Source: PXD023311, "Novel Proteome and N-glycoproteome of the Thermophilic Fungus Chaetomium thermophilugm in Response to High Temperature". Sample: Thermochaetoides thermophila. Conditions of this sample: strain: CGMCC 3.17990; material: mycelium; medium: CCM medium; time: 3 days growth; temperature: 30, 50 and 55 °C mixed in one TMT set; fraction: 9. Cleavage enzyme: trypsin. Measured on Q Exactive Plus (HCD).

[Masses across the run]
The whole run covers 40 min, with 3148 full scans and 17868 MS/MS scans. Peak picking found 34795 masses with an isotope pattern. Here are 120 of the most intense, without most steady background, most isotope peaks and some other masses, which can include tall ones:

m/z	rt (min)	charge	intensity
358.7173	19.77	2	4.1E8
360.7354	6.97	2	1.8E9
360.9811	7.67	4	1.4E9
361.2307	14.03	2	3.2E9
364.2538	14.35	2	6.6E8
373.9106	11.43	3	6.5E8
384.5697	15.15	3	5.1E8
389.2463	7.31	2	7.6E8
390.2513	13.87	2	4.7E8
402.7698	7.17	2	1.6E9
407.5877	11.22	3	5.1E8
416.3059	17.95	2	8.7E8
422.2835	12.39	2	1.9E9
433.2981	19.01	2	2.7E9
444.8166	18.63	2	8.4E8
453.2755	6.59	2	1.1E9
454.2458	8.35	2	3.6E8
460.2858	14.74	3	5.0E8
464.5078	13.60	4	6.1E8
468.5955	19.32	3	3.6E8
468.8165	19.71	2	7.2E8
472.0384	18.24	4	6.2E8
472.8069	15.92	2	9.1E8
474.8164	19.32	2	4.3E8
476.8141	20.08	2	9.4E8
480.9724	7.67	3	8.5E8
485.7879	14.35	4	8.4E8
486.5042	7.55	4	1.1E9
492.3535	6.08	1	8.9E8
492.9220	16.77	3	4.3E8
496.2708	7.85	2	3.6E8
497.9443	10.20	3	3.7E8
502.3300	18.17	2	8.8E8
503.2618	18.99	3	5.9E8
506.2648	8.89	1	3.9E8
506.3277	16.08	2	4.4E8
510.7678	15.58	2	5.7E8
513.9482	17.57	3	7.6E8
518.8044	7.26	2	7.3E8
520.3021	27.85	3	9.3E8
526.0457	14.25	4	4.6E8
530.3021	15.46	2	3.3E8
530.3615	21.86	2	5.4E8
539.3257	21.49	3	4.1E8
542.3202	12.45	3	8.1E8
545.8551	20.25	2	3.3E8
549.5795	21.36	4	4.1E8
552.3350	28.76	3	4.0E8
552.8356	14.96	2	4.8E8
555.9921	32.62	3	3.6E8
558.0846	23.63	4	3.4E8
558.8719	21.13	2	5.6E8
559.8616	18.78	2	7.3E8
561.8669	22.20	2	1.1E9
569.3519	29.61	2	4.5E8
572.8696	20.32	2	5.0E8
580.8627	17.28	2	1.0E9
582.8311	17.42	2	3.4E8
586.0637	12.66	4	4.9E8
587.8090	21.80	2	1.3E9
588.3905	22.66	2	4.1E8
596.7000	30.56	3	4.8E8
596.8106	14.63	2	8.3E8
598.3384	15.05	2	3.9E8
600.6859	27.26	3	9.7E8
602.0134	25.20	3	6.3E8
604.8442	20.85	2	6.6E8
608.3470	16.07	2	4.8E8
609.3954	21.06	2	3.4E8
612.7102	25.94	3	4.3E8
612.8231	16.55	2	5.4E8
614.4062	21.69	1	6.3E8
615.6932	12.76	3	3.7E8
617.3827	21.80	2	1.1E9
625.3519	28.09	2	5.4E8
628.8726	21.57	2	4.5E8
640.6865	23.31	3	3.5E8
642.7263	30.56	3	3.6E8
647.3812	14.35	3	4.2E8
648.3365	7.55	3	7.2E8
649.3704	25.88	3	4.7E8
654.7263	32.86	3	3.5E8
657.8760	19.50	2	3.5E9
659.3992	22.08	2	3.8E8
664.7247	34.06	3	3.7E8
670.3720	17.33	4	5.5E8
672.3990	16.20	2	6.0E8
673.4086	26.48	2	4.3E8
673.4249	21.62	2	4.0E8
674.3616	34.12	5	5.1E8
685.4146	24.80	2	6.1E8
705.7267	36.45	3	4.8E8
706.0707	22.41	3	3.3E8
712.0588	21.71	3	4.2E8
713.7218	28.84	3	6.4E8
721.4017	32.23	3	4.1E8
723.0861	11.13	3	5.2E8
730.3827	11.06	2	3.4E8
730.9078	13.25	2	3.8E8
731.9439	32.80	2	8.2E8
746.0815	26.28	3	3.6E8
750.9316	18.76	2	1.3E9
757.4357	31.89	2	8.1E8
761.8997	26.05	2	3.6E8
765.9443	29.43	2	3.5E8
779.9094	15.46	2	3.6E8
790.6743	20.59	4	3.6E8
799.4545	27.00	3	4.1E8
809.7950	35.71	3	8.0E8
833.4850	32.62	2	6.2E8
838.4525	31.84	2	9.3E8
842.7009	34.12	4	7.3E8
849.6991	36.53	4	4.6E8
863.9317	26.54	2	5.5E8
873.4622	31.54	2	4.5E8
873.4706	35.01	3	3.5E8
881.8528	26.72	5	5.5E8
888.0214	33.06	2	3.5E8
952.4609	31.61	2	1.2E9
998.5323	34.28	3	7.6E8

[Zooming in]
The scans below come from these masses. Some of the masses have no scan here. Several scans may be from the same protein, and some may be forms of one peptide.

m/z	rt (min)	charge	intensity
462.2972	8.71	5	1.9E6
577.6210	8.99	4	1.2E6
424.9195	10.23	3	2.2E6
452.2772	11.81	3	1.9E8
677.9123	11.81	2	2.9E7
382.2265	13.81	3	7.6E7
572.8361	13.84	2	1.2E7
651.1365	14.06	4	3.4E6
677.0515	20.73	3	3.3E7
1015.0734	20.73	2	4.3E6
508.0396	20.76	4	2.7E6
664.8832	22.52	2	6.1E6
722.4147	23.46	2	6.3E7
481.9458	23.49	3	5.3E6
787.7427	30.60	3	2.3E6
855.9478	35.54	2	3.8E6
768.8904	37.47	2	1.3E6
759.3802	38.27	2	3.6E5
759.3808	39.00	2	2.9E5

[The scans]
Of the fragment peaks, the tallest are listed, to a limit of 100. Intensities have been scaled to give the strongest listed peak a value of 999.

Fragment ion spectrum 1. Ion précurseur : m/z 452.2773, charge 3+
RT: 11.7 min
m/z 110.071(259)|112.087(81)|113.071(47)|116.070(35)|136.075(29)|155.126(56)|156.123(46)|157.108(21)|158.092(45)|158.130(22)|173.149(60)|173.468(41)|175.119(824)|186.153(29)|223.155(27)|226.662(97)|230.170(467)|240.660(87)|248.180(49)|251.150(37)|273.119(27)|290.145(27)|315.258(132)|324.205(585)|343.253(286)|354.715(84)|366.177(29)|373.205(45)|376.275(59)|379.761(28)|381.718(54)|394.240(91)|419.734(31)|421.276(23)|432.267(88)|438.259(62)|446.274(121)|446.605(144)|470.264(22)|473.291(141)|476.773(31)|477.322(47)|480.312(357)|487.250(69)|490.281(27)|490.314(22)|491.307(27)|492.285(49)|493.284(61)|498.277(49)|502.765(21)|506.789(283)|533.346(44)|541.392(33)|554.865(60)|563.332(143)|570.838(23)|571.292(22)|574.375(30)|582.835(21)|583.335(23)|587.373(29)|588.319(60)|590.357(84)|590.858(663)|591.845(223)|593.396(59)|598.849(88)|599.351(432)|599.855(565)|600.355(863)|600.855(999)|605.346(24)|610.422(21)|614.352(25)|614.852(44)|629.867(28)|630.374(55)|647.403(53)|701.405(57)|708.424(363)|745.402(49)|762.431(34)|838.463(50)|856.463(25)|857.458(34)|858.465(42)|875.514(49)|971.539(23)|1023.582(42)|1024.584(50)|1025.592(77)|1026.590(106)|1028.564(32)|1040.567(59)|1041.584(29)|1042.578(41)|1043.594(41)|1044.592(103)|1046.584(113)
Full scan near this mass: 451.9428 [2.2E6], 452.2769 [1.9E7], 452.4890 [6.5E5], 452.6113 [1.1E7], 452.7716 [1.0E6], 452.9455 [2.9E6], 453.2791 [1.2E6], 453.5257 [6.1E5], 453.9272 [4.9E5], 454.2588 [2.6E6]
Labelled peaks: y1 +R (175.119), y2 +D (290.145), y3 +K[TMT6plex] (647.403), y3++ (324.205), y4 +D (762.431), y4++ (381.718), y5 +L (875.514), y5++ (438.259), y6++ +H (506.789), b1 +[TMT6plex]-L (343.253), b2 +H (480.312), b2++ (240.660), b3 +L (593.396), b4 +D (708.424), b4++ (354.715), b5++ +K[TMT6plex] (533.346), b6++ +D (590.858), y1-H2O (157.108), y1-NH3 (158.092), y2-NH3 (273.119), y3-NH3 (630.374), y4-NH3 (745.402), y4-NH3++ (373.205), y6-NH3++ (498.277), a1 (315.258), p-H2O+++ (446.274), p-NH3+++ (446.605), internal-HL-CO (223.155), internal-HL (251.150), internal-HLD (366.177), internal-DK[TMT6plex] (473.291), internal-DK[TMT6plex]D (588.319), internal-LDK[TMT6plex]D (701.405), imm(H) (110.071), imm(R-NH3) (112.087), intact tag (230.170)
Putative peptide: [TMT6plex]-LHLDK[TMT6plex]DR 0.99
From: 60S ribosomal protein L26-like protein (CTHT_0007360, G0RYN9, Chaetomium thermophilum)

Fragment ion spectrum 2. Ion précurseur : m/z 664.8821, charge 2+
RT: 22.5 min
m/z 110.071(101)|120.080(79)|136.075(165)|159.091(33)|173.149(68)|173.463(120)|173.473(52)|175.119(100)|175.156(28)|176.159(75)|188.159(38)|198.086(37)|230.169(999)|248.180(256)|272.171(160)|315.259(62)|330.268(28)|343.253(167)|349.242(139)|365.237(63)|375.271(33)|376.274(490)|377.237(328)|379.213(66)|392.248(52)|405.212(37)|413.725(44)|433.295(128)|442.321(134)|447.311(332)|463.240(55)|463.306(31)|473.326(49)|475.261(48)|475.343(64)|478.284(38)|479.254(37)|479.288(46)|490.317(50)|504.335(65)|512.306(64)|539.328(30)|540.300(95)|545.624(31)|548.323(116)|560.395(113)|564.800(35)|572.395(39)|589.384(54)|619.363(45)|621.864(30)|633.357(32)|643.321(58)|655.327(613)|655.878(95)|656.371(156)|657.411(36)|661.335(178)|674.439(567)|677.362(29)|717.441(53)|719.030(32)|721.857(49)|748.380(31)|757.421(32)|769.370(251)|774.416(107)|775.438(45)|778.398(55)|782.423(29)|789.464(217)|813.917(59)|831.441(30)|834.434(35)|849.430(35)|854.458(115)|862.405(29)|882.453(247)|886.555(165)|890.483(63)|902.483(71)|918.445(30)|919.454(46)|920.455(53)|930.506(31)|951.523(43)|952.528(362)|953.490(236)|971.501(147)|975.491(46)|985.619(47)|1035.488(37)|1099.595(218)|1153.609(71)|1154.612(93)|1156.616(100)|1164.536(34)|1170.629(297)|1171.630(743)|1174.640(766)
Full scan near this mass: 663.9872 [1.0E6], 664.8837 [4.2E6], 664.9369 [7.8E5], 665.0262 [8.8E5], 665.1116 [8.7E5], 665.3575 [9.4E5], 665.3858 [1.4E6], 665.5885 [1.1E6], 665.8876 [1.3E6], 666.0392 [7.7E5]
Labelled peaks: y1 +K[TMT6plex] (376.274), y2 +A (447.311), y3 +L (560.395), y4 +N (674.439), y5 +D (789.464), y6 +Y (952.528), b1 +[TMT6plex]-F (377.237), b2 +Y (540.300), b3 +D (655.327), b4 +N (769.370), b5 +L (882.453), b6 +A (953.490), y4-NH3 (657.411), a1 (349.242), a2 (512.306), a5 (854.458), p-H2O++ (655.878), p-NH3++ (656.371), imm(F) (120.080), imm(Y) (136.075), intact tag (230.169)
Putative peptide: [TMT6plex]-FYDNLAK[TMT6plex] 0.99
From: Protein transport protein SEC23 (CTHT_0066370, G0SGH7, Chaetomium thermophilum)

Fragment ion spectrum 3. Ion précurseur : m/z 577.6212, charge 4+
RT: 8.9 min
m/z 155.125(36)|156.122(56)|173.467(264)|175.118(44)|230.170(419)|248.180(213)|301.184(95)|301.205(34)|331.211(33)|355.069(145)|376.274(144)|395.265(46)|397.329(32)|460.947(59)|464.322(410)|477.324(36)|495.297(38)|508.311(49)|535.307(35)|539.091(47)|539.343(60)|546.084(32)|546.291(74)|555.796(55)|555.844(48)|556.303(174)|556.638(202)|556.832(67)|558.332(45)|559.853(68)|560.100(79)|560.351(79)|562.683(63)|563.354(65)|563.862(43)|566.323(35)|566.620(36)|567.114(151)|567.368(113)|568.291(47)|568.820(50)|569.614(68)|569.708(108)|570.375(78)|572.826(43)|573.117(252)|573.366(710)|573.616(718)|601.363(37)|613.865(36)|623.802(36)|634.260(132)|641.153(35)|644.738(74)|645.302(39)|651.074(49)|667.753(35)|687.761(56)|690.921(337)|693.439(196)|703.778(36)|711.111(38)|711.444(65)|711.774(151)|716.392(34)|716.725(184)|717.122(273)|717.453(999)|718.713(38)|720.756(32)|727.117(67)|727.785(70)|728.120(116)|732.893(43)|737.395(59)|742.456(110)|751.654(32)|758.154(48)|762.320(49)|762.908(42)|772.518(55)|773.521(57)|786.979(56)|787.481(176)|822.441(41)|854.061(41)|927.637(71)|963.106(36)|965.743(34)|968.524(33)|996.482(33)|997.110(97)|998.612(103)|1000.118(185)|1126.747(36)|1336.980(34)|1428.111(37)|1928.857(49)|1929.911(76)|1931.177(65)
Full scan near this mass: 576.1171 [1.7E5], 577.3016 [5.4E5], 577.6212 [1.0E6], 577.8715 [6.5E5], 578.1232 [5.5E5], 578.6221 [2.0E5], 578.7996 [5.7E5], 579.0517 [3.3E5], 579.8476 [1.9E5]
Labelled peaks: y1 +K[TMT6plex] (376.274), y4 +PPK[TMT6plex] (927.637), y4++ (464.322), y9++ (854.061), y9+++ (569.708), b3 +[TMT6plex]-SQR (601.363), b3++ (301.184), b8++ (690.921), b8+++ (460.947), b11+++ +PPK[TMT6plex] (644.738), p-H2O++++ (573.117), p-NH3++++ (573.366), intact tag (230.170), p-NH3++++ isotope (573.616)
Putative peptide: [TMT6plex]-SQRPVK[TMT6plex]PEPPK[TMT6plex]K[TMT6plex] 0.75
From: Putative 60S ribosomal protein (CTHT_0070250, G0SHJ6, Chaetomium thermophilum), if the peptide is right

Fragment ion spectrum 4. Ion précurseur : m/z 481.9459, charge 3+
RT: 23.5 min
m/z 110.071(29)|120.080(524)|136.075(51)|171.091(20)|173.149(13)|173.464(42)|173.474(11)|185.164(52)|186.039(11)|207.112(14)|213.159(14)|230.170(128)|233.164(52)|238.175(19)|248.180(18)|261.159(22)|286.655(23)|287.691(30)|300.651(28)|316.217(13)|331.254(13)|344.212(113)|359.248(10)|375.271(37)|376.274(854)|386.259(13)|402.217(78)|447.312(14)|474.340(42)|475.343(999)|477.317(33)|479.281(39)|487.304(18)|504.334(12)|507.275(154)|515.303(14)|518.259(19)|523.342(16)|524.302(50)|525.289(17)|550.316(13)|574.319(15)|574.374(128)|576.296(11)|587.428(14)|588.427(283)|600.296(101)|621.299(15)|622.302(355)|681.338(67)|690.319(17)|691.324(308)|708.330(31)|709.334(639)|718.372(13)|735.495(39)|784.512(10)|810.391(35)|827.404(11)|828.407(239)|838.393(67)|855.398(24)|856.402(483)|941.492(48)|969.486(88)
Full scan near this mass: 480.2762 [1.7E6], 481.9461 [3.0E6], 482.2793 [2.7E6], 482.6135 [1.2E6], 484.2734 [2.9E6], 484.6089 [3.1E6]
Labelled peaks: y1 +K[TMT6plex] (376.274), y2 +V (475.343), y2++ (238.175), y3 +L (588.427), y4 +F (735.495), b1 +[TMT6plex]-N (344.212), b2 +Y (507.275), b3 +N[Deamidated] (622.302), b4 +S (709.334), b5 +F (856.402), b6 +L (969.486), y1-NH3 (359.248), b4-H2O (691.324), b5-H2O (838.393), a1 (316.217), a2 (479.281), a4 (681.338), a5 (828.407), a6 (941.492), internal-LV-CO (185.164), internal-LV (213.159), internal-FL-CO (233.164), internal-FL (261.159), imm(F) (120.080), imm(Y) (136.075), intact tag (230.170)
Putative peptide: [TMT6plex]-NYN[Deamidated]SFLVK[TMT6plex] 0.99
From: Putative 60S ribosomal protein (CTHT_0070250, G0SHJ6, Chaetomium thermophilum)

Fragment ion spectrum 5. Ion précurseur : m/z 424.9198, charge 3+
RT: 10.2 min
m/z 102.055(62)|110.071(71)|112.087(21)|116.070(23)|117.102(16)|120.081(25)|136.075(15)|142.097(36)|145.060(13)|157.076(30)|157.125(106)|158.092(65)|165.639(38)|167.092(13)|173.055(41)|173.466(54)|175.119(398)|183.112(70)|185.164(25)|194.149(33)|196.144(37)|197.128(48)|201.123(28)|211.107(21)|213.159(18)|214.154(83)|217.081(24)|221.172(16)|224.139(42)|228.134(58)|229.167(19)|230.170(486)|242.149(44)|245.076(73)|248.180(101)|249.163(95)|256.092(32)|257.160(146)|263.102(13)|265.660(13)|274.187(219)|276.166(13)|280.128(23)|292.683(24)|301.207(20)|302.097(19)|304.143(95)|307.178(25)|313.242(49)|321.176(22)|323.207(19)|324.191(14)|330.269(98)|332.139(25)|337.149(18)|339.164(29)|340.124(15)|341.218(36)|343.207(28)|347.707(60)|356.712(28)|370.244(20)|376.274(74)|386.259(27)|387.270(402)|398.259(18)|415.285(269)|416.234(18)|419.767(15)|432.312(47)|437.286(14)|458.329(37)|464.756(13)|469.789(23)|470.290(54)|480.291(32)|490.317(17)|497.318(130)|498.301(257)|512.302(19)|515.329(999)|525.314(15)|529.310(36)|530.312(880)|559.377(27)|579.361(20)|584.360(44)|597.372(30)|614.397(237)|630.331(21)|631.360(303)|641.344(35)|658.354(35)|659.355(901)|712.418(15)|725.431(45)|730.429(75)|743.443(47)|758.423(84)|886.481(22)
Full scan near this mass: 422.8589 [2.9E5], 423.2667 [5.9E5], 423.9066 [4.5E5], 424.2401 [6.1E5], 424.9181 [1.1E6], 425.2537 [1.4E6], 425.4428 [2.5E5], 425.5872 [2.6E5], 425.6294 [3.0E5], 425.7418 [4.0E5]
Labelled peaks: y1 +R (175.119), y2 +V (274.187), y3 +I (387.270), y4 +Q (515.329), y5 +V (614.397), y6 +E (743.443), b2 +K[TMT6plex]G (415.285), b3 +D (530.312), b3++ (265.660), b4 +E (659.355), b5 +V (758.423), b6 +Q (886.481), y1-NH3 (158.092), y2-NH3 (257.160), y3-NH3 (370.244), y4-H2O (497.318), y4-NH3 (498.301), y5-NH3 (597.372), y6-H2O (725.431), b2-NH3 (398.259), b3-H2O (512.302), b4-H2O (641.344), b4-H2O++ (321.176), a1 (330.269), a4 (631.360), a5 (730.429), internal-GD-CO (145.060), internal-GD (173.055), internal-IV-CO (185.164), internal-IV (213.159), internal-QI-CO (214.154), internal-DE-CO (217.081), internal-VQ (228.134), internal-QI (242.149), internal-DE (245.076), internal-GDE (302.097), internal-VQI (341.218), imm(E) (102.055), imm(R-NH3) (112.087), intact tag (230.170)
Putative peptide: K[TMT6plex]GDEVQIVR 0.95
From: 60S ribosomal protein L26-like protein (CTHT_0007360, G0RYN9, Chaetomium thermophilum)

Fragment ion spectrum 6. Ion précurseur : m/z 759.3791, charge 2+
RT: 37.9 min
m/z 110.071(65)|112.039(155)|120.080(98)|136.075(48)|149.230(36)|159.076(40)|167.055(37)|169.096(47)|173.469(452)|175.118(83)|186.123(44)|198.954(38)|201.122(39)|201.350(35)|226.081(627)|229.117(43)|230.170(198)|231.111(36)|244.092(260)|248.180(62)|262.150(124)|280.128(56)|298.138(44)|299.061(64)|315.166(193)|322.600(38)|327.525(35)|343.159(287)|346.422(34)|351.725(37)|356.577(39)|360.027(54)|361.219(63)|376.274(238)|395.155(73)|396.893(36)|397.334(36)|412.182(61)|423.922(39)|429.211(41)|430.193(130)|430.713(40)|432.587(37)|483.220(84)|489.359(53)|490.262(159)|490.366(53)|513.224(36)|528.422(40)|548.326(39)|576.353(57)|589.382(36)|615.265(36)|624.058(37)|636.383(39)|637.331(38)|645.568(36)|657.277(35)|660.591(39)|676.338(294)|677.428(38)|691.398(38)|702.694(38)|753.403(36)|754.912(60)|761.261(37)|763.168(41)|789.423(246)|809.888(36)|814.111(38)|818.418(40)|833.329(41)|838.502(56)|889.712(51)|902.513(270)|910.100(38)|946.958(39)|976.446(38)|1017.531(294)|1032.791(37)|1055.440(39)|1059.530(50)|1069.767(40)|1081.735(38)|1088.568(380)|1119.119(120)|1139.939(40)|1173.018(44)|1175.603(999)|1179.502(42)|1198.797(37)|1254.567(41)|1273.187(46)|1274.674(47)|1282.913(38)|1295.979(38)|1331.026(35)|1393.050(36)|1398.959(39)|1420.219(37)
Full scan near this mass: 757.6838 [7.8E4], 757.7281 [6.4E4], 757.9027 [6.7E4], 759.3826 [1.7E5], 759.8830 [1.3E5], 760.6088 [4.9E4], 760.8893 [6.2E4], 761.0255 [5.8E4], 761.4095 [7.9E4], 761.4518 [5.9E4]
Labelled peaks: y1 +R (175.118), y2 +S (262.150), y3 +V (361.219), y4 +E (490.262), y5 +W (676.338), y6 +I (789.423), y7 +L (902.513), y8 +D (1017.531), y9 +A (1088.568), y10 +S (1175.603), y11 +V (1274.674), b2 +[Acetyl]-SN (244.092), b3 +V (343.159), b4 +S (430.193), b2-H2O (226.081), b4-H2O (412.182), b5-H2O (483.220), a3 (315.166), internal-SA (159.076), internal-DL-CO (201.122), internal-DL (229.117), internal-IWE (429.211)
Putative peptide: [Acetyl]-SNVSADLIWEVSR 0.99
From: Putative 60S ribosomal protein (CTHT_0070250, G0SHJ6, Chaetomium thermophilum)

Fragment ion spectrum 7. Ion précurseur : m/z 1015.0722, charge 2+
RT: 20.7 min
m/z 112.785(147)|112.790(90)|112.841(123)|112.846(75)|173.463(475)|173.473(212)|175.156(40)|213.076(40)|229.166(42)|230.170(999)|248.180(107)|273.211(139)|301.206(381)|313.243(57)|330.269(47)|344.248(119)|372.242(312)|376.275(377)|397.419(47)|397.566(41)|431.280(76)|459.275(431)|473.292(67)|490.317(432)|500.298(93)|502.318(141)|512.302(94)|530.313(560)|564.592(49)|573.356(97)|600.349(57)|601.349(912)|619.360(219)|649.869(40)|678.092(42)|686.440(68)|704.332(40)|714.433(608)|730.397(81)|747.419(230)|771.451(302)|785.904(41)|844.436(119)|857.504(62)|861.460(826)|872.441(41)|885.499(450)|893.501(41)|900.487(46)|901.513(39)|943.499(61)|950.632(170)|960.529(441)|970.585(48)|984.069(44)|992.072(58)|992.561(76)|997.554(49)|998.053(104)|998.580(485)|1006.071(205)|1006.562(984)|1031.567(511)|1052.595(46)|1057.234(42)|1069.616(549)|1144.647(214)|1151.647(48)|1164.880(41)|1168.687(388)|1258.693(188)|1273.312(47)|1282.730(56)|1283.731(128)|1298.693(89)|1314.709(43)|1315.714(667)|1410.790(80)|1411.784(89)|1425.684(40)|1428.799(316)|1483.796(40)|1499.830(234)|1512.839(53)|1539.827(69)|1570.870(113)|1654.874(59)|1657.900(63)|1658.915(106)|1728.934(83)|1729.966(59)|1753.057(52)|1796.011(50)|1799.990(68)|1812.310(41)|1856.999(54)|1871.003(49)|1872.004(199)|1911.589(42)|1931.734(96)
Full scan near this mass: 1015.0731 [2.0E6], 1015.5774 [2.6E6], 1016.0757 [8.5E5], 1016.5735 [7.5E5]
Labelled peaks: y1 +K[TMT6plex] (376.275), y2 +N (490.317), y3 +E (619.360), y4 +Q (747.419), y5 +N (861.460), y6 +V (960.529), y7 +A (1031.567), y8 +L (1144.647), y9 +N (1258.693), y10 +G (1315.714), y11 +L (1428.799), y12 +A (1499.830), y13 +A (1570.870), y14 +S (1657.900), y15 +A (1728.934), b1 +[TMT6plex]-A (301.206), b2 +A (372.242), b3 +S (459.275), b4 +A (530.313), b5 +A (601.349), b6 +L (714.433), b7 +G (771.451), b8 +N (885.499), b9 +L (998.580), b10 +A (1069.616), b11 +V (1168.687), b12 +N (1282.730), b13 +Q (1410.790), b14 +E (1539.827), y2-NH3 (473.292), y4-NH3 (730.397), y5-NH3 (844.436), y6-NH3 (943.499), y10-NH3 (1298.693), b4-H2O (512.302), b10-NH3 (1052.595), a1 (273.211), a2 (344.248), a3 (431.280), a4 (502.318), a5 (573.356), a6 (686.440), a8 (857.504), a9 (970.585), p-H2O++ (1006.071), p-NH3++ (1006.562), intact tag (230.170), b13 isotope (1411.784), y14 isotope (1658.915)
Putative peptide: [TMT6plex]-AASAALGNLAVNQENK[TMT6plex] 0.99
From: Vacuolar protein 8 (CTHT_0028960, G0S7V6, Chaetomium thermophilum)

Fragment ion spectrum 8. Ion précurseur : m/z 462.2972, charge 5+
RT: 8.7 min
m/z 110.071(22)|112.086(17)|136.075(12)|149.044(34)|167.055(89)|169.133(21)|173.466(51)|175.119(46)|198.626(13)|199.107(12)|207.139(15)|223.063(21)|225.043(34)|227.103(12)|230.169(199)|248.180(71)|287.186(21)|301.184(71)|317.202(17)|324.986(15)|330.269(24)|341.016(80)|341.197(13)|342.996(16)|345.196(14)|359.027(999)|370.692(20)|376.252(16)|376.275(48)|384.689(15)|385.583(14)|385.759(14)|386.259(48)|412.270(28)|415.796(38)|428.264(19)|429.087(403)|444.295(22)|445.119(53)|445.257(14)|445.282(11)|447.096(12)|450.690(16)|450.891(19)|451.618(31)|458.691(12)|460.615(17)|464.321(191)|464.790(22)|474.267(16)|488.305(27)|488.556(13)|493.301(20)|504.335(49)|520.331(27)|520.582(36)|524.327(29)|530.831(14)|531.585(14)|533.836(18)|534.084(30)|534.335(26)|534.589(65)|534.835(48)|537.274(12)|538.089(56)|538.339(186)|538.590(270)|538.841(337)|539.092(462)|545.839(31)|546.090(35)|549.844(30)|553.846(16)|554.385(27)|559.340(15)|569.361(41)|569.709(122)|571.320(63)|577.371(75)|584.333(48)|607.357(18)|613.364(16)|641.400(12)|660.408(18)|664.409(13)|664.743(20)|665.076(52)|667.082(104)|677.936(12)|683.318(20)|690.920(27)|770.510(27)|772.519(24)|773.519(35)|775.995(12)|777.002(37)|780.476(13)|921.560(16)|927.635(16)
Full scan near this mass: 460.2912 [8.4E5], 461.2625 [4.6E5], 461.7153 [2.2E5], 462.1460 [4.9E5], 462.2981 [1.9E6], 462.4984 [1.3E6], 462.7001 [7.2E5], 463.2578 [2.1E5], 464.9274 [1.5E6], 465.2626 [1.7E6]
Labelled peaks: y1 +K[TMT6plex] (376.275), y3++ +PK[TMT6plex] (415.796), y4 +P (927.635), y4++ (464.321), y6++ +PE (577.371), y7+++ +K[TMT6plex] (504.335), y9+++ +PV (569.709), b1 +[TMT6plex]-S (317.202), b2 +Q (445.257), b3++ +R (301.184), b6+++ +PVK[TMT6plex] (385.583), b8++ +PE (690.920), b9+++ +P (493.301), y5-NH3++ (520.331), b3-NH3 (584.333), b4-NH3++ (341.197), b6-NH3++ (569.361), p-H2O^5 (458.691), imm(R-NH3) (112.086), intact tag (230.169)
Putative peptide: [TMT6plex]-SQRPVK[TMT6plex]PEPPK[TMT6plex]K[TMT6plex] 0.90
From: Putative 60S ribosomal protein (CTHT_0070250, G0SHJ6, Chaetomium thermophilum)

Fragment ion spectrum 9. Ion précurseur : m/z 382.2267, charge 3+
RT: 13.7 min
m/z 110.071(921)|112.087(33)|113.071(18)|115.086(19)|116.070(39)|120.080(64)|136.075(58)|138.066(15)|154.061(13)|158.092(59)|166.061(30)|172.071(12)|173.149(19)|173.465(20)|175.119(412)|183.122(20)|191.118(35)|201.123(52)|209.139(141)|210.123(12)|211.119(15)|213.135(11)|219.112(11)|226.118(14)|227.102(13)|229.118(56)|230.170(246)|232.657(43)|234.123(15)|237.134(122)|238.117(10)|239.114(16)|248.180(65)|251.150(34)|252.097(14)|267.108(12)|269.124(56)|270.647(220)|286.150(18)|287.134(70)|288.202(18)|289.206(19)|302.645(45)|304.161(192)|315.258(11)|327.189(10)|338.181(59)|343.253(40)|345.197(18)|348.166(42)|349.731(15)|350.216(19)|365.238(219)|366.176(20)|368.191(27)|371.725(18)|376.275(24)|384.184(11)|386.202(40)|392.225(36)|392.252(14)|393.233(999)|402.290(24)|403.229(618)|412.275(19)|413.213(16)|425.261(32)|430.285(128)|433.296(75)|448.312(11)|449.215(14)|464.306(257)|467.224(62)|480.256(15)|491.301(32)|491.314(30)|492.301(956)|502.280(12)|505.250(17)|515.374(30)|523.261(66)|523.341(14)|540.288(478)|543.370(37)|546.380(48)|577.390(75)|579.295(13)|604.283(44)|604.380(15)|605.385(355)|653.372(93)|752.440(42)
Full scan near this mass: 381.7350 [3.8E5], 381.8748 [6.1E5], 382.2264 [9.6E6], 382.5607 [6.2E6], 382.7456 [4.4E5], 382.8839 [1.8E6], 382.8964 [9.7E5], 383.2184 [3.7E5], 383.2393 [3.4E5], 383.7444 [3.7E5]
Labelled peaks: y1 +R (175.119), y2 +E (304.161), y3 +V (403.229), y4 +H (540.288), y4++ (270.647), y5 +I (653.372), y5++ (327.189), y6 +V (752.440), b1 +[TMT6plex]-Y (393.233), b2 +V (492.301), b3 +I (605.385), b4++ +H (371.725), y1-NH3 (158.092), y2-H2O (286.150), y2-NH3 (287.134), y3-NH3 (386.202), y4-NH3 (523.261), a1 (365.238), a2 (464.306), a3 (577.390), internal-VE-CO (201.123), internal-HV-CO (209.139), internal-VE (229.118), internal-HV (237.134), internal-IH (251.150), internal-HVE-H2O (348.166), internal-VIH (350.216), internal-HVE (366.176), imm(H) (110.071), imm(R-NH3) (112.087), imm(Y) (136.075), intact tag (230.170)
Putative peptide: [TMT6plex]-YVIHVER 0.99
From: 60S ribosomal protein L26-like protein (CTHT_0007360, G0RYN9, Chaetomium thermophilum)

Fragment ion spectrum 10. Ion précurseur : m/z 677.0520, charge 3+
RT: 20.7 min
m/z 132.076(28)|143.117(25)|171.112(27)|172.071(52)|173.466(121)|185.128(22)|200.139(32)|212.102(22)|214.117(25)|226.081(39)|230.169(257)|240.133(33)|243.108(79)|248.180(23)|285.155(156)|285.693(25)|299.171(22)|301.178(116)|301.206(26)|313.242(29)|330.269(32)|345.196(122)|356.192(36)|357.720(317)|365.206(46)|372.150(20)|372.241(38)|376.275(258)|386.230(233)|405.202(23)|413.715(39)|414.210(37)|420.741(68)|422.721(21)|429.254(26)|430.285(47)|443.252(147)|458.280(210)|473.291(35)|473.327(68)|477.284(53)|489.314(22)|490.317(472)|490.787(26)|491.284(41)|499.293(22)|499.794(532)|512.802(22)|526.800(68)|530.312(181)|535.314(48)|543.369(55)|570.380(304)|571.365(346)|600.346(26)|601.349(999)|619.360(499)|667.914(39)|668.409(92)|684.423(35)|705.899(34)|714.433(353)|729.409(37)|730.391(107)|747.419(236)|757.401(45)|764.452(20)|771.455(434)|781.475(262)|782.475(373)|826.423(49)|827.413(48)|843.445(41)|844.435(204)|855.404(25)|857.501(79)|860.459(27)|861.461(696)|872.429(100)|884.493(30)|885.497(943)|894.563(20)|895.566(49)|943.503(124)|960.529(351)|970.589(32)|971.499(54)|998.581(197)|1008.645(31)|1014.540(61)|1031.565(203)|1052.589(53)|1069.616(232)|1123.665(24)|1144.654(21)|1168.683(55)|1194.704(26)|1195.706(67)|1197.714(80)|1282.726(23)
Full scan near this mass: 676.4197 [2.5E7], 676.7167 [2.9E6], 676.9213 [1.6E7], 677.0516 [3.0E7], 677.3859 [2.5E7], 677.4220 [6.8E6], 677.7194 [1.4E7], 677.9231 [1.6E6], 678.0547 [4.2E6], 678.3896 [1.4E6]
Same neutral mass as scan 7, at another charge and at about the same time. The peaks in common include scan 7's y1, y2, y3, y4, y5, y6, y7 and y8.
Labelled peaks: y1 +K[TMT6plex] (376.275), y2 +N (490.317), y3 +E (619.360), y4 +Q (747.419), y5 +N (861.461), y6 +V (960.529), y7 +A (1031.565), y8 +L (1144.654), b1 +[TMT6plex]-A (301.206), b2 +A (372.241), b4 +SA (530.312), b5 +A (601.349), b6 +L (714.433), b7 +G (771.455), b8 +N (885.497), b9 +L (998.581), b10 +A (1069.616), b11 +V (1168.683), b12 +N (1282.726), y2-NH3 (473.291), y3-H2O++ (301.178), y4-H2O (729.409), y4-NH3 (730.391), y4-H2O++ (365.206), y5-H2O (843.445), y5-NH3 (844.435), y5-NH3++ (422.721), y6-NH3 (943.503), y7-NH3 (1014.540), y11-H2O++ (705.899), b10-NH3 (1052.589), a8 (857.501), a9 (970.589), internal-LG-CO (143.117), internal-LG (171.112), internal-GN (172.071), internal-AL (185.128), internal-VN (214.117), internal-NQ (243.108), internal-LGN (285.155), internal-NLA (299.171), internal-ALGN (356.192), internal-NQE (372.150), intact tag (230.169)
Putative peptide: [TMT6plex]-AASAALGNLAVNQENK[TMT6plex] 0.99
From: Vacuolar protein 8 (CTHT_0028960, G0S7V6, Chaetomium thermophilum)
Looks chimeric with: [TMT6plex]-DLLPNPPK[TMT6plex] (2+, m/z 676.42): b2 (458.280), y2 (473.327), y3 (570.380), b3 (571.365), y4 (684.423), y5 (781.475), y6 (894.563)

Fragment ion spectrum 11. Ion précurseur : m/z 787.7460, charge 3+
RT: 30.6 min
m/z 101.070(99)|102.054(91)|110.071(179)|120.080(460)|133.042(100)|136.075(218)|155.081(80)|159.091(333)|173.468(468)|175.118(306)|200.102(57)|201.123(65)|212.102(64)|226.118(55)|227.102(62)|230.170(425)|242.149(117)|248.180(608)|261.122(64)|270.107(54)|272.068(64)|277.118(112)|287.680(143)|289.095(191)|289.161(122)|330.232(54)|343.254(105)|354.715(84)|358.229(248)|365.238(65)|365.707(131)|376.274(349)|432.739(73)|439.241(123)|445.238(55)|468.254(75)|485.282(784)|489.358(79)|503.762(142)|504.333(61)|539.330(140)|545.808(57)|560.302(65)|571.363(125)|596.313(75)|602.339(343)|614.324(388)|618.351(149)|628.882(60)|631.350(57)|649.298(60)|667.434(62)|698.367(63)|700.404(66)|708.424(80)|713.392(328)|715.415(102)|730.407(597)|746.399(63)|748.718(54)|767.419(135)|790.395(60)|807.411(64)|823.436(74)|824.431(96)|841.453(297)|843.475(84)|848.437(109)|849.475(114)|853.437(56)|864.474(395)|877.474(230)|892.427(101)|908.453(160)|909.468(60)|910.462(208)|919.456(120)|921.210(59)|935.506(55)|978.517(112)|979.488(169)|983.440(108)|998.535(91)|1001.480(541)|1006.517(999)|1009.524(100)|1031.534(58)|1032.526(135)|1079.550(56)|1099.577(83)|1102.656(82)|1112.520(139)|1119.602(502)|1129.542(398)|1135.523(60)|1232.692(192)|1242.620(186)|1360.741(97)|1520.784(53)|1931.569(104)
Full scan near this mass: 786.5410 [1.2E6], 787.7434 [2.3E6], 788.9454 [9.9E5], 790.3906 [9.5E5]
Labelled peaks: y1 +R (175.118), y2 +N (289.161), y4 +PV (485.282), y5 +E (614.324), y6 +V (713.392), y7 +Q (841.453), y8 +C[Carbamidomethyl] (1001.480), y9 +Q (1129.542), y10 +L (1242.620), b1 +[TMT6plex]-Q (358.229), b4 +PFQ (730.407), b5 +F (877.474), b6 +E (1006.517), b7 +I (1119.602), b8 +L (1232.692), b9 +Q (1360.741), b10 +C[Carbamidomethyl] (1520.784), y4-NH3 (468.254), y5-H2O (596.313), y7-H2O (823.436), y7-NH3 (824.431), y9-NH3 (1112.520), y13-H2O++ (807.411), a1 (330.232), a5 (849.475), a6 (978.517), internal-EP (227.102), internal-LQ (242.149), internal-FE (277.118), internal-QC[Carbamidomethyl] (289.095), internal-PFQFE (649.298), imm(Q) (101.070), imm(E) (102.054), imm(F) (120.080), imm(C(cam)) (133.042), intact tag (230.170)
Putative peptide: [TMT6plex]-QPFQFEILQC[Carbamidomethyl]QVEPVNR 0.99
From: Heterokaryon incompatibility domain-containing protein (CTHT_0001610, G0RZ40, Chaetomium thermophilum)

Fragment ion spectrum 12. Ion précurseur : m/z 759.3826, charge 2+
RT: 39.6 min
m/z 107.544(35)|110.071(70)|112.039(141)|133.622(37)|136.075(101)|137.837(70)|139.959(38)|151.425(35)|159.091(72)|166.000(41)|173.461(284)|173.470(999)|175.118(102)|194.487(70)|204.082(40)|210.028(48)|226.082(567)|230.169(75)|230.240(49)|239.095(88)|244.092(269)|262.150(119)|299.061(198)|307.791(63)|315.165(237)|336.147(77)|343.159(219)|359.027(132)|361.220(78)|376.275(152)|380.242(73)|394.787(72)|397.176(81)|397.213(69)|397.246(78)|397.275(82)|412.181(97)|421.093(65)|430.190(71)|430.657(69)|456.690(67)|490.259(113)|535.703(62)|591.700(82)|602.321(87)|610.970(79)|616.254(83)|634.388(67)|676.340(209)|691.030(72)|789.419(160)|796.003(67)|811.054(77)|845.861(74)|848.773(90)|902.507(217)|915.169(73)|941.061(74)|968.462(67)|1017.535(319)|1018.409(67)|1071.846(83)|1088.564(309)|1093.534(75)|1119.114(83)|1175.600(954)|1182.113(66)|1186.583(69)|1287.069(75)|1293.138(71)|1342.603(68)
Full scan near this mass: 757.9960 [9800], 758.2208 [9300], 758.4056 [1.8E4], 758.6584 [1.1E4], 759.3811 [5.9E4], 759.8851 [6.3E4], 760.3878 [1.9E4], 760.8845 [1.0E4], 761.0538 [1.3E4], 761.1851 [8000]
The same precursor as scan 6, but 2 min later. Shared peaks include scan 6's y3, y4, y5, y6, y7, y8, y9 and y10.
Labelled peaks: y1 +R (175.118), y2 +S (262.150), y3 +V (361.220), y4 +E (490.259), y5 +W (676.340), y6 +I (789.419), y7 +L (902.507), y8 +D (1017.535), y9 +A (1088.564), y10 +S (1175.600), b2 +[Acetyl]-SN (244.092), b3 +V (343.159), b4 +S (430.190), b6 +AD (616.254), b2-H2O (226.082), b4-H2O (412.181), a3 (315.165), imm(W) (159.091)
Putative peptide: [Acetyl]-SNVSADLIWEVSR 0.99
From: Putative 60S ribosomal protein (CTHT_0070250, G0SHJ6, Chaetomium thermophilum)

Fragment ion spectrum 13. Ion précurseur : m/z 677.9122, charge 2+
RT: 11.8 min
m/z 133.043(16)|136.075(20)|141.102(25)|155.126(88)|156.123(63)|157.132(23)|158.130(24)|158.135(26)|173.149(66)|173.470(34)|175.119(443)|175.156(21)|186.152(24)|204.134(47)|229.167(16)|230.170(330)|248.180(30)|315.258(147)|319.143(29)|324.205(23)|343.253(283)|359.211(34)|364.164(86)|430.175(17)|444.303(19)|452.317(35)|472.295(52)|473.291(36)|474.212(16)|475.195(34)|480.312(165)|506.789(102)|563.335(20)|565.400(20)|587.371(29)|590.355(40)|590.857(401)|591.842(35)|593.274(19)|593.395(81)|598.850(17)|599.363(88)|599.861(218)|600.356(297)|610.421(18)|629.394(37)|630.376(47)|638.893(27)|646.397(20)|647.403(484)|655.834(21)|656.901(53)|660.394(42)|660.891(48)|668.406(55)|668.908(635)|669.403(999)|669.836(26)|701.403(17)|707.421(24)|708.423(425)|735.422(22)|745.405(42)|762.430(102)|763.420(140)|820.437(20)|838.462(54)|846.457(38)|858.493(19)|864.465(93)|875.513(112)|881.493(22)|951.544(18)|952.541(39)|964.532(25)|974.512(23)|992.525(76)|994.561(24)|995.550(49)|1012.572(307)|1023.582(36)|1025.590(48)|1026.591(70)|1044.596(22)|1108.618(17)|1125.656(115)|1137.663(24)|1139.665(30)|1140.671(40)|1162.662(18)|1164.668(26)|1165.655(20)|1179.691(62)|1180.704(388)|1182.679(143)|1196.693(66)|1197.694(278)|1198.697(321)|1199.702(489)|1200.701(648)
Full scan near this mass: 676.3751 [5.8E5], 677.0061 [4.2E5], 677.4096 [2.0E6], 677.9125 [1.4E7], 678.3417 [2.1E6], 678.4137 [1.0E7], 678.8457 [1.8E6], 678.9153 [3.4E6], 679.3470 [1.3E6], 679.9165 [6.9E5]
The same neutral mass as scan 1, in a different charge state and at about the same time. The peaks in common include that scan's b3, b4, b6++, y1, y3, y4, y5 and y6++.
Labelled peaks: y1 +R (175.119), y3 +K[TMT6plex]D (647.403), y4 +D (762.430), y5 +L (875.513), y6 +H (1012.572), y6++ (506.789), b1 +[TMT6plex]-L (343.253), b2 +H (480.312), b3 +L (593.395), b4 +D (708.423), b6 +K[TMT6plex]D (1180.704), b6++ (590.857), y3-H2O (629.394), y3-NH3 (630.376), y4-NH3 (745.405), y5-NH3 (858.493), y6-H2O (994.561), y6-NH3 (995.550), a1 (315.258), a2 (452.317), a3 (565.400), p-H2O++ (668.908), p-NH3++ (669.403), internal-DK[TMT6plex] (473.291), internal-LDK[TMT6plex]D (701.403), intact tag (230.170)
Putative peptide: [TMT6plex]-LHLDK[TMT6plex]DR 0.98
From: 60S ribosomal protein L26-like protein (CTHT_0007360, G0RYN9, Chaetomium thermophilum)

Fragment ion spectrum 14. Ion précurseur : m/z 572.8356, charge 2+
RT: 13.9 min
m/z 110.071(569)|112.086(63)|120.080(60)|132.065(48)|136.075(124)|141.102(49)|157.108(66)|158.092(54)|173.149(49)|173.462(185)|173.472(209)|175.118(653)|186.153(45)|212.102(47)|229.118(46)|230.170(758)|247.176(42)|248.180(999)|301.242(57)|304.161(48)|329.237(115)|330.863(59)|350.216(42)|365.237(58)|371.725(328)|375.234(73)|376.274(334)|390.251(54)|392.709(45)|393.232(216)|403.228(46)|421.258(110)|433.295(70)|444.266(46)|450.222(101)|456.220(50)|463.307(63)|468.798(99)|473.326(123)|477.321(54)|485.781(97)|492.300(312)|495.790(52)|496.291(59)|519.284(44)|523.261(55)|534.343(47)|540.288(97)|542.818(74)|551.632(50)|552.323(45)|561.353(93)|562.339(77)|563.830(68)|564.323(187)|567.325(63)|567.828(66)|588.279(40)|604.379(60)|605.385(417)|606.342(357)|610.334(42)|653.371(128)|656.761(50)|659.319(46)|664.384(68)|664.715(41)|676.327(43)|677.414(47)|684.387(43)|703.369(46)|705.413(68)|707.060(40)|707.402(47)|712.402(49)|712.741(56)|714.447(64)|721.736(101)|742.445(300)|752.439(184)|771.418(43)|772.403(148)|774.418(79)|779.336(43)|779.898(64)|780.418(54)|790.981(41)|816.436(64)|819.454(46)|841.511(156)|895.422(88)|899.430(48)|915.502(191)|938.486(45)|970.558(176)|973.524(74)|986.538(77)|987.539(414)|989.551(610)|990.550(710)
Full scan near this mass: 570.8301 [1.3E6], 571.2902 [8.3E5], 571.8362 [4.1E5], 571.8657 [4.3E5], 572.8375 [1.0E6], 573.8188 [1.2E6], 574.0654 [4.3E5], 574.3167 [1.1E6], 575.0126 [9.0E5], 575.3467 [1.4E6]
The same neutral mass as scan 9, in a different charge state and at about the same time. Shared peaks include that scan's b3, b4++, y1, y2, y3, y4, y5 and y6.
Labelled peaks: y1 +R (175.118), y2 +E (304.161), y3 +V (403.228), y4 +H (540.288), y5 +I (653.371), y6 +V (752.439), b1 +[TMT6plex]-Y (393.232), b2 +V (492.300), b3 +I (605.385), b4 +H (742.445), b4++ (371.725), b5 +V (841.511), b5++ (421.258), b6 +E (970.558), b6++ (485.781), y1-H2O (157.108), y1-NH3 (158.092), y4-NH3 (523.261), a1 (365.237), a4 (714.447), p-H2O++ (563.830), p-NH3++ (564.323), internal-VIH (350.216), imm(H) (110.071), imm(R-NH3) (112.086), imm(Y) (136.075), intact tag (230.170)
Putative peptide: [TMT6plex]-YVIHVER 0.99
From: 60S ribosomal protein L26-like protein (CTHT_0007360, G0RYN9, Chaetomium thermophilum)

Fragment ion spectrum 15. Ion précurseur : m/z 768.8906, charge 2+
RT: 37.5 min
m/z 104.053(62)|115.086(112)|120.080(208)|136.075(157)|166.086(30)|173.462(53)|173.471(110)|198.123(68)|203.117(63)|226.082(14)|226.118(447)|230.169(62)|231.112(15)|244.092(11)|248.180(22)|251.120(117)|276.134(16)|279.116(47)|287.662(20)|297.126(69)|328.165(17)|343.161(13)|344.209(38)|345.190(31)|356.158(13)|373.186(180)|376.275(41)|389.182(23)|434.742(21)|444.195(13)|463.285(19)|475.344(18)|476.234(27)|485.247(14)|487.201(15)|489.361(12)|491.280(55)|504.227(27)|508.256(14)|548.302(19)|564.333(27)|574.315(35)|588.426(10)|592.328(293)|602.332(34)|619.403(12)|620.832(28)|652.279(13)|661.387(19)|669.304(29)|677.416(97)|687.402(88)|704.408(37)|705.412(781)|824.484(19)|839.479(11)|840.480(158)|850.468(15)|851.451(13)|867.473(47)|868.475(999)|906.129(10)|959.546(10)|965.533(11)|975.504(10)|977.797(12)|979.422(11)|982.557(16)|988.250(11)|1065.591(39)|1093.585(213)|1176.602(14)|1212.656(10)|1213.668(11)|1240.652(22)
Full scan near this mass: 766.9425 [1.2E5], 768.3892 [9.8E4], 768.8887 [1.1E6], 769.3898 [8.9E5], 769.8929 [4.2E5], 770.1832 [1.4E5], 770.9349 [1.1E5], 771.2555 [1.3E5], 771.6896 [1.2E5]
Labelled peaks: y1 +F (166.086), y2 +M (297.126), y3 +F (444.195), y5 +PQ (669.304), b1 +[TMT6plex]-N (344.209), b2 +F (491.280), b3 +T (592.328), b4 +L (705.412), b5 +Y (868.475), b6 +P (965.533), b7 +Q (1093.585), b8 +F (1240.652), y2-H2O (279.116), y5-NH3 (652.279), b3-H2O (574.315), b4-H2O (687.402), b5-H2O (850.468), b5-NH3 (851.451), a2 (463.285), a3 (564.333), a4 (677.416), a5 (840.480), a7 (1065.591), a8 (1212.656), internal-PQ-CO (198.123), internal-PQ (226.118), internal-QF (276.134), internal-PQF (373.186), internal-YPQ (389.182), internal-PQFM (504.227), imm(M) (104.053), imm(F) (120.080), imm(Y) (136.075), intact tag (230.169), a8 isotope (1213.668)
Putative peptide: [TMT6plex]-NFTLYPQFMF 0.99
From: Protein transport protein SEC23 (CTHT_0066370, G0SGH7, Chaetomium thermophilum)

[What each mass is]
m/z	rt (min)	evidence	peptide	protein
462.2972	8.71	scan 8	[TMT6plex]-SQRPVK[TMT6plex]PEPPK[TMT6plex]K[TMT6plex]	Putative 60S ribosomal protein (G0SHJ6)
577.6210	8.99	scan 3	[TMT6plex]-SQRPVK[TMT6plex]PEPPK[TMT6plex]K[TMT6plex] (uncertain)	Putative 60S ribosomal protein (G0SHJ6), if the peptide is right
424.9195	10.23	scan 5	K[TMT6plex]GDEVQIVR	60S ribosomal protein L26-like protein (G0RYN9)
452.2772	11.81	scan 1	[TMT6plex]-LHLDK[TMT6plex]DR	60S ribosomal protein L26-like protein (G0RYN9)
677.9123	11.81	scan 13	[TMT6plex]-LHLDK[TMT6plex]DR	60S ribosomal protein L26-like protein (G0RYN9)
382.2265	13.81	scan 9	[TMT6plex]-YVIHVER	60S ribosomal protein L26-like protein (G0RYN9)
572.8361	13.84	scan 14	[TMT6plex]-YVIHVER	60S ribosomal protein L26-like protein (G0RYN9)
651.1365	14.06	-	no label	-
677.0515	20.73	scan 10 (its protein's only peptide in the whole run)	[TMT6plex]-AASAALGNLAVNQENK[TMT6plex]	Vacuolar protein 8 (G0S7V6) (rests on one peptide)
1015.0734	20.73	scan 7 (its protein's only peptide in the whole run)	[TMT6plex]-AASAALGNLAVNQENK[TMT6plex]	Vacuolar protein 8 (G0S7V6) (rests on one peptide)
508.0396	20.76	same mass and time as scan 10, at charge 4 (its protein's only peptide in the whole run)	[TMT6plex]-AASAALGNLAVNQENK[TMT6plex]	Vacuolar protein 8 (G0S7V6) (rests on one peptide)
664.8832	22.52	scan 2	[TMT6plex]-FYDNLAK[TMT6plex]	Protein transport protein SEC23 (G0SGH7)
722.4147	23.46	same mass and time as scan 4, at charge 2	[TMT6plex]-NYN[Deamidated]SFLVK[TMT6plex]	Putative 60S ribosomal protein (G0SHJ6)
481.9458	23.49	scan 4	[TMT6plex]-NYN[Deamidated]SFLVK[TMT6plex]	Putative 60S ribosomal protein (G0SHJ6)
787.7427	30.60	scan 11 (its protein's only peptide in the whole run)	[TMT6plex]-QPFQFEILQC[Carbamidomethyl]QVEPVNR	Heterokaryon incompatibility domain-containing protein (G0RZ40) (rests on one peptide)
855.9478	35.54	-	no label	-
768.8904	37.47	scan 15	[TMT6plex]-NFTLYPQFMF	Protein transport protein SEC23 (G0SGH7)
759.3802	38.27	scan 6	[Acetyl]-SNVSADLIWEVSR	Putative 60S ribosomal protein (G0SHJ6)
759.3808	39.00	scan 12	[Acetyl]-SNVSADLIWEVSR	Putative 60S ribosomal protein (G0SHJ6)

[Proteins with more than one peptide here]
- Scans 1, 5, 9, 13 and 14: 3 peptides of 60S ribosomal protein L26-like protein (CTHT_0007360, G0RYN9, Chaetomium thermophilum). These scans cover residues 51-59, 77-83 and 108-114 of its 138 residues.
- Scans 2 and 15: 2 peptides of Protein transport protein SEC23 (CTHT_0066370, G0SGH7, Chaetomium thermophilum). These scans cover residues 333-339 and 576-585 of its 773 residues.
- Scans 4, 6, 8 and 12: 3 peptides of Putative 60S ribosomal protein (CTHT_0070250, G0SHJ6, Chaetomium thermophilum). These scans cover residues 2-22 and 121-132 of its 147 residues. Scan 3 may belong here too.